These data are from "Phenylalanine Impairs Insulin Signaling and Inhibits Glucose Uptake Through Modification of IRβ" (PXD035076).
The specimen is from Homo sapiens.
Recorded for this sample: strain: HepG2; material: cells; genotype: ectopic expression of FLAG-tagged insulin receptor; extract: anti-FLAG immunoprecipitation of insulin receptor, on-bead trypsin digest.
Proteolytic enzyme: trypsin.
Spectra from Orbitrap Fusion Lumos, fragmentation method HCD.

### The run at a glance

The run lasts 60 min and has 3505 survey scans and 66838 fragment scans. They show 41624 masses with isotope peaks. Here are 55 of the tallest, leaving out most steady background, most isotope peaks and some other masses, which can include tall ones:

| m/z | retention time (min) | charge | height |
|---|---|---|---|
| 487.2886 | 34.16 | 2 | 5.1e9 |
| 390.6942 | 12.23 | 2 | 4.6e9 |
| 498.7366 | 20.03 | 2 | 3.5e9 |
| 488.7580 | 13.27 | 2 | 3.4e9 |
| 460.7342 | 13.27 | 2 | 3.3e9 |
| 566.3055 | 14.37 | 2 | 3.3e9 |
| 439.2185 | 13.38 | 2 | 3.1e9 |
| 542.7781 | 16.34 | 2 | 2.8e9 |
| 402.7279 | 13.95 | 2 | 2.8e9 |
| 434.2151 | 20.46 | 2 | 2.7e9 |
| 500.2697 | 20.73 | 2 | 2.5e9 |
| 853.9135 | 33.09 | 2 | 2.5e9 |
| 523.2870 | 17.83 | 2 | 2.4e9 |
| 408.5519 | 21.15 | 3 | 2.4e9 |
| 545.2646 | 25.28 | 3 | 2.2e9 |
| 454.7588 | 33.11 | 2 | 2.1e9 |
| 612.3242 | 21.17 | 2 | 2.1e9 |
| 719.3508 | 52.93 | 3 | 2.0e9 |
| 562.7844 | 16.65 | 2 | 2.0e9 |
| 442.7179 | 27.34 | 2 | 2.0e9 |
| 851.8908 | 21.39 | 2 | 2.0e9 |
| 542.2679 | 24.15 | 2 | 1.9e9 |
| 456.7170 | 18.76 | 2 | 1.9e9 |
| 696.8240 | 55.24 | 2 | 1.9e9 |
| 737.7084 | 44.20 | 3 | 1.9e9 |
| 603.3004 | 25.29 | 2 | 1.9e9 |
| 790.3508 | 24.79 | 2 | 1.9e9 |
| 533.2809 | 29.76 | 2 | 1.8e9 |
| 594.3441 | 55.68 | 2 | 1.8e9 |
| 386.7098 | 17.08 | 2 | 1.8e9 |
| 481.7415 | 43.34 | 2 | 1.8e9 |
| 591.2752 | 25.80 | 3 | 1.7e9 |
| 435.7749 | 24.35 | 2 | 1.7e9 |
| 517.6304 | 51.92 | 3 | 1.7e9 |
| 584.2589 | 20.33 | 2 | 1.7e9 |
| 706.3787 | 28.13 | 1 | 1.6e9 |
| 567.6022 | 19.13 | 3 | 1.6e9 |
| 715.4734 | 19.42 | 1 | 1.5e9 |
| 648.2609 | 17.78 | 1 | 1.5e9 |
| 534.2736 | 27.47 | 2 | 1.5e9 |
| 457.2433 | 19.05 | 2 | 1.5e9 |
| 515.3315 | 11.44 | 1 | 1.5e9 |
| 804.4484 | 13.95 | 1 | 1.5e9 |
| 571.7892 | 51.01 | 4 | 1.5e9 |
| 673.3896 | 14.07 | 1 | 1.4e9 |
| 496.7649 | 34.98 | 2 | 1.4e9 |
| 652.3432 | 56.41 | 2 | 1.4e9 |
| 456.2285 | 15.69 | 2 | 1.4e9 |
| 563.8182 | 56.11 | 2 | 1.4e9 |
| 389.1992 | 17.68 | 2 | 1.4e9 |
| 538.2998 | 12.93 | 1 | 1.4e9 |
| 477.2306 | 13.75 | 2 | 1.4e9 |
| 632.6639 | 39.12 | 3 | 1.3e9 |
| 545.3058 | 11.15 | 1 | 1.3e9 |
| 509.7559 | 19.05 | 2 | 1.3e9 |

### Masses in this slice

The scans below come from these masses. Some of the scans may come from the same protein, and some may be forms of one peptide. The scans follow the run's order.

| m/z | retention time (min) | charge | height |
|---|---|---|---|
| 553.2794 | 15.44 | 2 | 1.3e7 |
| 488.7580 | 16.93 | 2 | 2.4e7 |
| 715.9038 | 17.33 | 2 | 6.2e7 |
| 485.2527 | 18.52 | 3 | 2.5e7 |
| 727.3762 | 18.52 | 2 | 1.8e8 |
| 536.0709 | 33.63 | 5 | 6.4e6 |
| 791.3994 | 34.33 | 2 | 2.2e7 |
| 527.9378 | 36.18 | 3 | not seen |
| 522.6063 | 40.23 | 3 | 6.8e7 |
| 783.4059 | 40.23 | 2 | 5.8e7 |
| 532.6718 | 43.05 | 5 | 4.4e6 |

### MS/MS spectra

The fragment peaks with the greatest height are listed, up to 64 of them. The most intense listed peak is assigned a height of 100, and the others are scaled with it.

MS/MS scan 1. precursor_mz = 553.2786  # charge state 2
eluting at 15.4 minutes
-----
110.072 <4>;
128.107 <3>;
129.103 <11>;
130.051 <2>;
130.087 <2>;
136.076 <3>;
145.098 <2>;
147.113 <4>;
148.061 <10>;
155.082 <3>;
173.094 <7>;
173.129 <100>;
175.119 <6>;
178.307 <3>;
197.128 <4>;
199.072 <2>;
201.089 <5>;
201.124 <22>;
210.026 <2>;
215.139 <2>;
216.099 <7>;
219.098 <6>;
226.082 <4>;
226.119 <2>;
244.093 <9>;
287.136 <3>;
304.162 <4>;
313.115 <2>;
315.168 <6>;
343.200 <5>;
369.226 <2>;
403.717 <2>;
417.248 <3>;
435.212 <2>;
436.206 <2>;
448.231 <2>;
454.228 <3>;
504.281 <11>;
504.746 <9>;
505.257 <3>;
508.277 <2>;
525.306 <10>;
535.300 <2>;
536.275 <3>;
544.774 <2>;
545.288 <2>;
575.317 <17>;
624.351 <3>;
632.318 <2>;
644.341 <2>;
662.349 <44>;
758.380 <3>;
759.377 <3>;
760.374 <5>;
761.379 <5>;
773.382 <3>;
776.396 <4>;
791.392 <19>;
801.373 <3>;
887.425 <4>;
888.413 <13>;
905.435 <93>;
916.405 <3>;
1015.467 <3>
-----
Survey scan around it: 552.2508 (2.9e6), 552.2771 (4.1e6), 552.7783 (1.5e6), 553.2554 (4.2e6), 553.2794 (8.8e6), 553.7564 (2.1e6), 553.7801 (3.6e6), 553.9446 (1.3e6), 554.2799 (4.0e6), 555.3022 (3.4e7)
Peptide call: TVNESASLRE, 0.99
Fragment matches: 130.051 y1-H2O; 148.061 y1; 173.129 a2; 201.124 b2; 216.099 int(NE-CO); 226.082 int(NE-H2O); 244.093 int(NE); 287.136 y2-NH3; 304.162 y2; 315.168 b3; 417.248 y3; 504.281 y4; 575.317 y5; 644.341 y6-H2O; 662.349 y6; 773.382 y7-H2O; 791.392 y7; 887.425 y8-H2O; 888.413 y8-NH3; 905.435 y8

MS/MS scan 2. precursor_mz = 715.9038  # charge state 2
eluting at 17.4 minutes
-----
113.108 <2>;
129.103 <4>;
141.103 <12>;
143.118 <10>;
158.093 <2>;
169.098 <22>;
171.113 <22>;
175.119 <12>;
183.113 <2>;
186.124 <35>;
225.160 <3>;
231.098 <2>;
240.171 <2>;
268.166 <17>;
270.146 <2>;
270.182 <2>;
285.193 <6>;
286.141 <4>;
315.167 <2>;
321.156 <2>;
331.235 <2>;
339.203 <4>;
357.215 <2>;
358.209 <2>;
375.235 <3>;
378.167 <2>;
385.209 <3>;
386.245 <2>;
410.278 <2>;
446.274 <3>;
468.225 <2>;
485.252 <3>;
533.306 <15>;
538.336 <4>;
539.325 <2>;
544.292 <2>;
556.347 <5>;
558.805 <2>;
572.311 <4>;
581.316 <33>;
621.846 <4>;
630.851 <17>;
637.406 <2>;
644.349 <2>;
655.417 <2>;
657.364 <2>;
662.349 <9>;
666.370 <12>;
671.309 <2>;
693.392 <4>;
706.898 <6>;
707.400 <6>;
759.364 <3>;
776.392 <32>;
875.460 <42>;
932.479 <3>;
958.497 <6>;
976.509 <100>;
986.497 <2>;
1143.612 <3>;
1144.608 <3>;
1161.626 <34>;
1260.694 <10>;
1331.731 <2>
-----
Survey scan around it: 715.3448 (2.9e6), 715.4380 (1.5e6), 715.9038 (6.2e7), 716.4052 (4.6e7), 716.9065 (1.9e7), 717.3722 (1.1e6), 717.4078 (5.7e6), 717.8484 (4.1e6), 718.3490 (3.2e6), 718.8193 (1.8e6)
Peptide call: VAVK[Carbamidomethyl]TVNESASLR, 0.90
Fragment matches: 143.118 a2; 158.093 y1-NH3; 171.113 b2; 175.119 y1; 270.182 b3; 285.193 int(VK[Carbamidomethyl]); 315.167 int(TVN); 358.209 y3-NH3; 375.235 y3; 446.274 y4; 533.306 y5; 538.336 b5-H2O; 539.325 b5-NH3; 556.347 b5; 572.311 b11++; 581.316 y10++; 621.846 y11-H2O++; 630.851 y11++; 637.406 b6-H2O; 655.417 b6; 657.364 y12-H2O++; 662.349 y6; 666.370 y12++; 706.898 precursor-H2O++; 707.400 precursor-H2O++ M+1; 759.364 y7-NH3; 776.392 y7; 875.460 y8; 958.497 y9-H2O; 976.509 y9; 1143.612 b11; 1144.608 y10-NH3; 1161.626 y10; 1260.694 y11; 1331.731 y12

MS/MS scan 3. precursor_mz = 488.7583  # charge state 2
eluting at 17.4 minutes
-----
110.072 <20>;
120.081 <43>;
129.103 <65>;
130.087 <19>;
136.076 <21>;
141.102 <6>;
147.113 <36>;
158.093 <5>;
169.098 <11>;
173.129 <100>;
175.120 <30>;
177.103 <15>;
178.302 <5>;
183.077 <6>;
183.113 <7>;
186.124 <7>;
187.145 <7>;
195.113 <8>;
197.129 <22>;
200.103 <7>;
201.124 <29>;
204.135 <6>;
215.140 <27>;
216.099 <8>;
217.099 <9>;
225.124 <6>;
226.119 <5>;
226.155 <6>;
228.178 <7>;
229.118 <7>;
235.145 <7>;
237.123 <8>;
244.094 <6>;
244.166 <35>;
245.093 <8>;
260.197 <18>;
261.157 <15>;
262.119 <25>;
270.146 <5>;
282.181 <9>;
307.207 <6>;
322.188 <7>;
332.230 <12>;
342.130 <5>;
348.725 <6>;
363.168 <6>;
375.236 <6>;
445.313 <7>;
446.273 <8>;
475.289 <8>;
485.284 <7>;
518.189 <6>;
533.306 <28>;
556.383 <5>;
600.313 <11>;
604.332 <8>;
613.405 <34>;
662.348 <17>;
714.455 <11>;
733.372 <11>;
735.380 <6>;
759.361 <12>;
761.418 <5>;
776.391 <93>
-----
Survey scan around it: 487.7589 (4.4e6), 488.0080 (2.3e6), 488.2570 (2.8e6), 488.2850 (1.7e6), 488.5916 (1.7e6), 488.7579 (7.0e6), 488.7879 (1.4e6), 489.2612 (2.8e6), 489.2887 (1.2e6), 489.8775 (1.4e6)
Relative to scan 1, the neutral mass is about 129.04 Da lighter. Shared peaks include that scan's b2. Moved by the same mass: scan 1's y2 to 175.120 (y1 here), y4 to 375.236 (y3 here), y5 to 446.273 (y4 here), y6 to 533.306 (y5 here), y7 to 662.348 (y6 here).
Peptide call: TVNESASLR, 0.99
Fragment matches: 158.093 y1-NH3; 173.129 a2; 175.120 y1; 183.113 b2-H2O; 201.124 b2; 375.236 y3; 446.273 y4; 533.306 y5; 662.348 y6; 759.361 y7-NH3; 776.391 y7

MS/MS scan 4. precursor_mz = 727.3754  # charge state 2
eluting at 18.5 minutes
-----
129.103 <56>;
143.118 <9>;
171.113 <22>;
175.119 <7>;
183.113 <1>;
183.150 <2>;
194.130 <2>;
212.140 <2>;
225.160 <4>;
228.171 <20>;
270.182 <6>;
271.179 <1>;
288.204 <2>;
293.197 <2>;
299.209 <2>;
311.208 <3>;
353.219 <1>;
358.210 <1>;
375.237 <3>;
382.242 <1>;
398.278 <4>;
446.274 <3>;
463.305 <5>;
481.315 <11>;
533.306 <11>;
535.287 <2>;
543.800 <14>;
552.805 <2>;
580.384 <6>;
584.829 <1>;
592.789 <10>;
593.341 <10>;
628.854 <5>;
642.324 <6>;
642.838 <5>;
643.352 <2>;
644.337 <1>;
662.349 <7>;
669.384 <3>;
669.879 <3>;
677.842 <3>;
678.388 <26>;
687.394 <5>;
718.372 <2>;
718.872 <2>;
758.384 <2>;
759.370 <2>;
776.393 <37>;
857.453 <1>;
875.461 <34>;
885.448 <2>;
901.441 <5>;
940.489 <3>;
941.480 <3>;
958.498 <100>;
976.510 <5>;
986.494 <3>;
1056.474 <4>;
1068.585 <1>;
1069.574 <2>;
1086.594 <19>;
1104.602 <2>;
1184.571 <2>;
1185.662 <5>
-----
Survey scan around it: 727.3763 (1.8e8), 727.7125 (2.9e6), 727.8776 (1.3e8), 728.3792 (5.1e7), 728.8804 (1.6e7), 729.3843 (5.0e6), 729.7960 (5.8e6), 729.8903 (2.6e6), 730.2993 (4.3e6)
Against scan 2, this peptide measures about 22.94 Da heavier. The peaks in common include that scan's b3, y1, y3, y4, y5, y6, y7 and y8. Shifted by that mass, divided by the ion's charge: that scan's y10 to 1184.571, y10++ to 592.789, y11++ to 642.324, y12++ to 677.842.
Peptide call: VAVKT[Phospho]VNESASLR, 0.99
Fragment matches: 143.118 a2; 171.113 b2; 175.119 y1; 228.171 int(VK); 270.182 b3; 271.179 y2-NH3; 288.204 y2; 299.209 int(AVK); 358.210 y3-NH3; 375.237 y3; 398.278 b4; 446.274 y4; 481.315 b5-H3PO4; 533.306 y5; 543.800 y10-H3PO4++; 580.384 b6-H3PO4; 592.789 y10++; 593.341 y11-H3PO4++; 628.854 y12-H3PO4++; 642.324 y11++; 644.337 y6-H2O; 662.349 y6; 677.842 y12++; 678.388 precursor-H3PO4++; 718.372 precursor-H2O++; 718.872 precursor-H2O++ M+1; 758.384 y7-H2O; 759.370 y7-NH3; 776.393 y7; 857.453 y8-H2O; 875.461 y8; 958.498 y9-H3PO4; 1056.474 y9; 1086.594 y10-H3PO4; 1184.571 y10; 1185.662 y11-H3PO4

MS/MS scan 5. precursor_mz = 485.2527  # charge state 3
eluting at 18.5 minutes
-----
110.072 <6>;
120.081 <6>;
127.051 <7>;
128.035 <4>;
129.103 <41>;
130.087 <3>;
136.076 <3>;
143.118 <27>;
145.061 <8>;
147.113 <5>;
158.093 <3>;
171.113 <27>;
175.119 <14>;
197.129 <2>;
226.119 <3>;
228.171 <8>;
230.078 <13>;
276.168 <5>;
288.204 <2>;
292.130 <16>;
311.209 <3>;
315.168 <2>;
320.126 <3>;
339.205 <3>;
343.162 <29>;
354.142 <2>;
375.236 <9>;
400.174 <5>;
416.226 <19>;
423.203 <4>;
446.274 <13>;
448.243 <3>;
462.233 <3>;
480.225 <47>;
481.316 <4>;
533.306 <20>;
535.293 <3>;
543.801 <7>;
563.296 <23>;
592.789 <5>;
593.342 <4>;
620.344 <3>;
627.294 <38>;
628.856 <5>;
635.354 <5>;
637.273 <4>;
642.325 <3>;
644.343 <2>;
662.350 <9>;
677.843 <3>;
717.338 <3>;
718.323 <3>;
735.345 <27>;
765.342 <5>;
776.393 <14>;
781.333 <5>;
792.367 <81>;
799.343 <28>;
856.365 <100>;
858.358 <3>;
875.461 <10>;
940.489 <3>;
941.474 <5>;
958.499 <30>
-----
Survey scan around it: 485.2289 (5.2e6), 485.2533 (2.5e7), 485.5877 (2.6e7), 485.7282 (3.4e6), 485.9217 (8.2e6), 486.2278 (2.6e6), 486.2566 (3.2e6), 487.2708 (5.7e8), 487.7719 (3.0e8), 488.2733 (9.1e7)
The same neutral mass as scan 4, in a different charge state and at about the same time. The peaks in common include scan 4's y4, y5, y6, y7, y8, y10++, y11++ and y12++.
Peptide call: VAVKT[Phospho]VNESASLR, 0.99
Fragment matches: 143.118 a2; 158.093 y1-NH3; 171.113 b2; 175.119 y1; 288.204 y2; 343.162 int(VNE); 375.236 y3; 446.274 y4; 480.225 int(AVKT[Phospho]); 481.316 b5-H3PO4; 533.306 y5; 543.801 y10-H3PO4++; 592.789 y10++; 628.856 y12-H3PO4++; 642.325 y11++; 644.343 y6-H2O; 662.350 y6; 677.843 y12++; 776.393 y7; 875.461 y8; 958.499 y9-H3PO4

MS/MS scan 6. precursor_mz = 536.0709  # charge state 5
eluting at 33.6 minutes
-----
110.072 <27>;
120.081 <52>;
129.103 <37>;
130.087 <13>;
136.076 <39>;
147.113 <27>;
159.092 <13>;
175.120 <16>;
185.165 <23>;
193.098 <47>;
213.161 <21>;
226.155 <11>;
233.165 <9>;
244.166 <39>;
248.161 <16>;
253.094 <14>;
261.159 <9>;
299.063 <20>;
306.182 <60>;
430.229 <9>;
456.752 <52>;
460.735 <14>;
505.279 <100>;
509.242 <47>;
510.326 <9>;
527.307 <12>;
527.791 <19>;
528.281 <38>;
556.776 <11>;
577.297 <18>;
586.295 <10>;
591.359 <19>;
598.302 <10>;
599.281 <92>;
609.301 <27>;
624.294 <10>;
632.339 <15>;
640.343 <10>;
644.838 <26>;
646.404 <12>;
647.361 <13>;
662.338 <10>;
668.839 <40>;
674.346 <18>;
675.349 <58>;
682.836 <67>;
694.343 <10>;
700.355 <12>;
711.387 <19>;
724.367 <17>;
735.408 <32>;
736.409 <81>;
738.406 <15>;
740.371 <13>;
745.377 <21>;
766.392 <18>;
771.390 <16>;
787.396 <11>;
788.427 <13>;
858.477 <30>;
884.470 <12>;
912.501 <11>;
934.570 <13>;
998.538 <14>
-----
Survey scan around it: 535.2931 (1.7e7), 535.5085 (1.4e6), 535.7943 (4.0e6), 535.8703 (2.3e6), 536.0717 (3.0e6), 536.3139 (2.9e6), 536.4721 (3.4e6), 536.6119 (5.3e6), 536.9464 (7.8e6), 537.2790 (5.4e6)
Peptide call: ERIEFLNEASVM[Oxidation]KGFTC[Carbamidomethyl]HHVVR selected as M+1, 0.85 / anything else, 0.15
Fragment matches: 110.072 imm. H; 120.081 imm. F; 175.120 y1; 528.281 b4; 556.776 y9++; 586.295 b10-H2O++; 644.838 b11++; 675.349 b5; 694.343 y11++; 787.396 y13++; 788.427 b6; 884.470 b7-H2O

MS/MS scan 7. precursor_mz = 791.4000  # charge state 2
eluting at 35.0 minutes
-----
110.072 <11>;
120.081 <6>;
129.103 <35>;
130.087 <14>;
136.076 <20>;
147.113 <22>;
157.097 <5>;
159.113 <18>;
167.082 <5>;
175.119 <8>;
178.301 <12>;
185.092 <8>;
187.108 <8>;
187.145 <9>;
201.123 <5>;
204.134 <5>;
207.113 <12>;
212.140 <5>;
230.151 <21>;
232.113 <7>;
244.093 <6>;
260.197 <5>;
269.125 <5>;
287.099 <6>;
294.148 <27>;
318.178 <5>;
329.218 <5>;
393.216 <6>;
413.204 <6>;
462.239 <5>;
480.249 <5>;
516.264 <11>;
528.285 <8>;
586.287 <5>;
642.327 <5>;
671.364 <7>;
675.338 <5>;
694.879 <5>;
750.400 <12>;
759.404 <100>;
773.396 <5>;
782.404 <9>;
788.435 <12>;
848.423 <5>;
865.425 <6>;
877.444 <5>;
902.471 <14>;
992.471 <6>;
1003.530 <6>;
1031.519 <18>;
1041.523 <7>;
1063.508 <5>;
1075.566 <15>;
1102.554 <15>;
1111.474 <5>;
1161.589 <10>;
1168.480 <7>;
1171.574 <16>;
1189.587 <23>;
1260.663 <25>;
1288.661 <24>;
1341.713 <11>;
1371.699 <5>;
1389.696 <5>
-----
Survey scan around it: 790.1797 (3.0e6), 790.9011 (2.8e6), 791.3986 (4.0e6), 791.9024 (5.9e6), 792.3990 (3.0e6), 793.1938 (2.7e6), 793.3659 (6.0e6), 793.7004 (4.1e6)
Peptide call: ERIEFLNEASVM[Oxidation]K, 0.98
Fragment matches: 120.081 imm. F; 129.103 y1-H2O; 130.087 y1-NH3; 147.113 y1; 230.151 y2-CH4SO; 269.125 b2-NH3; 294.148 y2; 329.218 y3-CH4SO; 393.216 y3; 462.239 y4-H2O; 480.249 y4; 516.264 b8++; 528.285 b4; 586.287 b10-H2O++; 675.338 b5; 759.404 precursor-CH4SO++; 782.404 precursor-H2O++; 788.435 b6; 902.471 b7; 1031.519 b8; 1102.554 b9; 1161.589 a10; 1171.574 b10-H2O; 1189.587 b10; 1260.663 a11; 1288.661 b11; 1371.699 b12-CH4SO

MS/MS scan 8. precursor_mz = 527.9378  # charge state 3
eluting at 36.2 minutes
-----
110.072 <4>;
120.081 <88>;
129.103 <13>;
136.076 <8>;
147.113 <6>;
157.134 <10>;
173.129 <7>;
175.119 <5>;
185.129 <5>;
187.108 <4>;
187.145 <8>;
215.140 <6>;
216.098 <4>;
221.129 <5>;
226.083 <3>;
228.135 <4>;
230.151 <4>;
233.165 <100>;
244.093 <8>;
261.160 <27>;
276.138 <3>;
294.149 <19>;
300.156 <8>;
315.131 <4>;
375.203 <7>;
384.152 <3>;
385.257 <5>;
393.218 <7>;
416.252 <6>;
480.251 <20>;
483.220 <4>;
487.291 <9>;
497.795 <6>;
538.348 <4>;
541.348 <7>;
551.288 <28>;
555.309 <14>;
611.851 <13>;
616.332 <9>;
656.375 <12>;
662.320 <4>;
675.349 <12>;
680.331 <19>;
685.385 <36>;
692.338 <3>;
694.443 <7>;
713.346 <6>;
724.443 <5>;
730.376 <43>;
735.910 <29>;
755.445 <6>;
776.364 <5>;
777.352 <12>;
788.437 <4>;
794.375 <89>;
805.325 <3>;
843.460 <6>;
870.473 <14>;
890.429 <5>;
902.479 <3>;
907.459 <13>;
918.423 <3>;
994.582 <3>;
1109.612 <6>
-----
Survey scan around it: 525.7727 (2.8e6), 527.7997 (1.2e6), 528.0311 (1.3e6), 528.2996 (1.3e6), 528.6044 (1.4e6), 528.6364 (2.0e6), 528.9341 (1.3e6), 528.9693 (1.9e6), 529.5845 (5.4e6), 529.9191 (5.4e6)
Same neutral mass as scan 7, in a different charge state. Shared peaks include scan 7's b5, b6, b7, y1, y2, y3 and y4.
Peptide call: ERIEFLNEASVM[Oxidation]K, 0.99
Fragment matches: 120.081 imm. F; 129.103 y1-H2O; 147.113 y1; 230.151 y2-CH4SO; 276.138 y2-H2O; 294.149 y2; 315.131 int(NEA); 375.203 int(FLN); 393.218 y3; 416.252 y4-CH4SO; 480.251 y4; 487.291 y5-CH4SO; 551.288 y5; 616.332 y6-CH4SO; 662.320 y6-H2O; 675.349 b5; 680.331 y6; 730.376 y7-CH4SO; 776.364 y7-H2O; 777.352 y7-NH3; 788.437 b6; 794.375 y7; 843.460 y8-CH4SO; 890.429 y8-NH3; 902.479 b7; 907.459 y8
Likely co-fragmented peptide: ITFIDGDKGVLLHR (3+), giving 175.119 y1; 215.140 b2; 538.348 y4; 694.443 y6; 994.582 y9; 1109.612 y10

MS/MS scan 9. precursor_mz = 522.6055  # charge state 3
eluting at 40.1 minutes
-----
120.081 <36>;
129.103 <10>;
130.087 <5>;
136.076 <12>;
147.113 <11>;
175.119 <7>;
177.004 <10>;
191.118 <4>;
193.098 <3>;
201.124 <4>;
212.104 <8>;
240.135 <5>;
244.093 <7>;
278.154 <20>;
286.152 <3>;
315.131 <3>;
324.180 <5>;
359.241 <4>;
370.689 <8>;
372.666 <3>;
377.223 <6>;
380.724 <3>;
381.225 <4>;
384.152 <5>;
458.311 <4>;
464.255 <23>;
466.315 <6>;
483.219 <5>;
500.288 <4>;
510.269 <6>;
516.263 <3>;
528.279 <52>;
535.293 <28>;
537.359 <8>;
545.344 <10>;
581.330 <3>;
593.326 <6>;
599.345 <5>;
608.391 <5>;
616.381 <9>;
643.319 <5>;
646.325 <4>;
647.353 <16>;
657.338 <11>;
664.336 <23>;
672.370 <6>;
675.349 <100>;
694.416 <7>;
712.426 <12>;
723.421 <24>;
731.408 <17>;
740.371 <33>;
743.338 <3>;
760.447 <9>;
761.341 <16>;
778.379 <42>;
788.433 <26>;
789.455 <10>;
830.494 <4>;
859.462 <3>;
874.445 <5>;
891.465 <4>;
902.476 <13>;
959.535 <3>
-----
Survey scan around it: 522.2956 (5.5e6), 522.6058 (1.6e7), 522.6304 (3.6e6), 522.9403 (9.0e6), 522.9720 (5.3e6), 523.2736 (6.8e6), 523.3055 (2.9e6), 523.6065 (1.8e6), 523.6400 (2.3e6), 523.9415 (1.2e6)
Compared with scan 7, the neutral mass is about 15.99 Da lighter. The peaks in common include scan 7's b4, b5, b6, b7, b8++ and y1. Shifted by that mass: scan 7's y2 to 278.154, y3 to 377.223, y4 to 464.255.
Peptide call: ERIEFLNEASVMK, 0.99
Fragment matches: 120.081 imm. F; 129.103 y1-H2O; 130.087 y1-NH3; 147.113 y1; 191.118 b3-H2O++; 244.093 int(NE); 278.154 y2; 286.152 b2; 315.131 int(NEA); 377.223 y3; 381.225 b3-H2O; 464.255 y4; 500.288 a4; 510.269 b4-H2O; 516.263 b8++; 528.279 b4; 535.293 y5; 646.325 y6-H2O; 647.353 a5; 657.338 b5-H2O; 664.336 y6; 675.349 b5; 778.379 y7; 788.433 b6; 874.445 y8-NH3; 891.465 y8; 902.476 b7

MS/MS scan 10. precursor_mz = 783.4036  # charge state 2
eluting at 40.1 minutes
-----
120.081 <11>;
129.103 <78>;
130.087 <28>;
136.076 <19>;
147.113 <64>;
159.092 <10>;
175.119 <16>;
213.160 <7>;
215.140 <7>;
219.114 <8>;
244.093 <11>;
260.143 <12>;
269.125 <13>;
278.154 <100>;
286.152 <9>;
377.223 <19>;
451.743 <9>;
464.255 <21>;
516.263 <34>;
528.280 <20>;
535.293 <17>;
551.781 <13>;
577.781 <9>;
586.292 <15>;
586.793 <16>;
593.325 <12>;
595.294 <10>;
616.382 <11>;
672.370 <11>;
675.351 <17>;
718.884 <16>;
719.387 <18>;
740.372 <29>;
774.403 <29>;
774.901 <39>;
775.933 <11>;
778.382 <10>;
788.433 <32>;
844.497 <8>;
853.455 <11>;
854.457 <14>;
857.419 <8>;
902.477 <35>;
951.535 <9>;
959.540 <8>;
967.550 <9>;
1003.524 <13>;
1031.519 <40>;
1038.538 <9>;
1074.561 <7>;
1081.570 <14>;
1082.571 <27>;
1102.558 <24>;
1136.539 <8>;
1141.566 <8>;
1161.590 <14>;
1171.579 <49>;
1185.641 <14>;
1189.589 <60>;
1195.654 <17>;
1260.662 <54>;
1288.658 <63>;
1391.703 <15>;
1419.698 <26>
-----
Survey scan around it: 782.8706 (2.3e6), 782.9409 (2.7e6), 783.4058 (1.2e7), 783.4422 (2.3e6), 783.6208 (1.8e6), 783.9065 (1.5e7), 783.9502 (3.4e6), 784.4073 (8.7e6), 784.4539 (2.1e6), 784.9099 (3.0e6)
Same neutral mass as scan 9, in a different charge state and at about the same time. Recurring here: that scan's b7, b8++, y1, y2, y3, y4, y5 and y7.
Peptide call: ERIEFLNEASVMK, 0.99
Fragment matches: 120.081 imm. F; 129.103 y1-H2O; 130.087 y1-NH3; 147.113 y1; 244.093 int(NE); 260.143 y2-H2O; 269.125 b2-NH3; 278.154 y2; 286.152 b2; 377.223 y3; 451.743 b7++; 464.255 y4; 516.263 b8++; 528.280 b4; 535.293 y5; 551.781 b9++; 586.292 b10-H2O++; 586.793 b10-H2O++ M+1; 595.294 b10++; 675.351 b5; 718.884 y12++; 719.387 y12++ M+1; 774.403 precursor-H2O++; 774.901 precursor-H2O++ M+1; 778.382 y7; 788.433 b6; 902.477 b7; 1003.524 a8; 1031.519 b8; 1038.538 y9; 1074.561 a9; 1102.558 b9; 1161.590 a10; 1171.579 b10-H2O; 1189.589 b10; 1260.662 a11; 1288.658 b11; 1391.703 a12; 1419.698 b12

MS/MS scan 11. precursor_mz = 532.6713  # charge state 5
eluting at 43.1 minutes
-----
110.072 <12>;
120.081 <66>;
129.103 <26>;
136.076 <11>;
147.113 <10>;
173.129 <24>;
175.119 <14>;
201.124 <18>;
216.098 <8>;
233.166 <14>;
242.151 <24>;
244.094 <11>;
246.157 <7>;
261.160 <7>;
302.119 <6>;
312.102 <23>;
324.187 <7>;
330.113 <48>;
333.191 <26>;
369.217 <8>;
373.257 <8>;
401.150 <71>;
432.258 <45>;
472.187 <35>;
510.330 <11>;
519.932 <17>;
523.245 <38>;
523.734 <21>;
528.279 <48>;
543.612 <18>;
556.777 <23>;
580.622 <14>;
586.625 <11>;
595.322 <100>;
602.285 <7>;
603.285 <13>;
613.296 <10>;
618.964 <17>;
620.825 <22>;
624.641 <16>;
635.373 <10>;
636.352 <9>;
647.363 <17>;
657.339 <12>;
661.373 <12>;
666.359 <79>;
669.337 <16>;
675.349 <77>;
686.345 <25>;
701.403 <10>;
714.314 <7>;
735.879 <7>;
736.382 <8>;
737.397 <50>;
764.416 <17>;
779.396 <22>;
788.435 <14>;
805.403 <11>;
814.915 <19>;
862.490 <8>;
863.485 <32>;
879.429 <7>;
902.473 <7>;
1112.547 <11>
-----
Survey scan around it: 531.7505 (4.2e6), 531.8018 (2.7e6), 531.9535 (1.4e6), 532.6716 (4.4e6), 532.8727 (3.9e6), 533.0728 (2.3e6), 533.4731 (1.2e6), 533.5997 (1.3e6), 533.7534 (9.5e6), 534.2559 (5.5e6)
Compared with scan 9, the neutral mass is about 1093.53 Da heavier. Recurring here: that scan's b4, b5, b6 and b7.
Peptide call: ERIEFLNEASVMKGFTC[Carbamidomethyl]HHVVR, 0.99
Fragment matches: 110.072 imm. H; 120.081 imm. F; 175.119 y1; 333.191 int(KGF); 373.257 y3; 519.932 y13+++; 528.279 b4; 543.612 y14+++; 556.777 y9++; 586.625 y15+++; 620.825 y10++; 624.641 y16+++; 657.339 b5-H2O; 675.349 b5; 686.345 y11++; 735.879 y12++; 736.382 y12++ M+1; 779.396 y13++; 788.435 b6; 814.915 y14++; 879.429 y15++; 902.473 b7; 1112.547 y9

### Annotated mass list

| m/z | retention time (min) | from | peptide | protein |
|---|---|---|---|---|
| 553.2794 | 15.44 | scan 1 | TVNESASLRE | INSR |
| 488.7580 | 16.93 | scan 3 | TVNESASLR | INSR |
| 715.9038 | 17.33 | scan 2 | VAVK[Carbamidomethyl]TVNESASLR | INSR |
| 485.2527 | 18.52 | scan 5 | VAVKT[Phospho]VNESASLR | INSR |
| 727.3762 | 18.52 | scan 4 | VAVKT[Phospho]VNESASLR | INSR |
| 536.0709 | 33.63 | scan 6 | ERIEFLNEASVM[Oxidation]KGFTC[Carbamidomethyl]HHVVR selected as M+1 | INSR |
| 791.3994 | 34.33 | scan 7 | ERIEFLNEASVM[Oxidation]K | INSR (or a close relative) |
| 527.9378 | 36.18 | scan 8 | ERIEFLNEASVM[Oxidation]K | INSR (or a close relative) |
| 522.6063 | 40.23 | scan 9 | ERIEFLNEASVMK | INSR (or a close relative) |
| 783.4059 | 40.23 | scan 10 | ERIEFLNEASVMK | INSR (or a close relative) |
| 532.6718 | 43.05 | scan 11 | ERIEFLNEASVMKGFTC[Carbamidomethyl]HHVVR | INSR |

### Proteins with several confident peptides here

- Scans 1, 2, 3, 4, 5, 6, 7, 8, 9, 10 and 11: 5 peptides of Insulin receptor (INSR, P06213). These scans cover residues 1054-1088 of its 1382 residues. 1 of the peptides could also come from a close relative.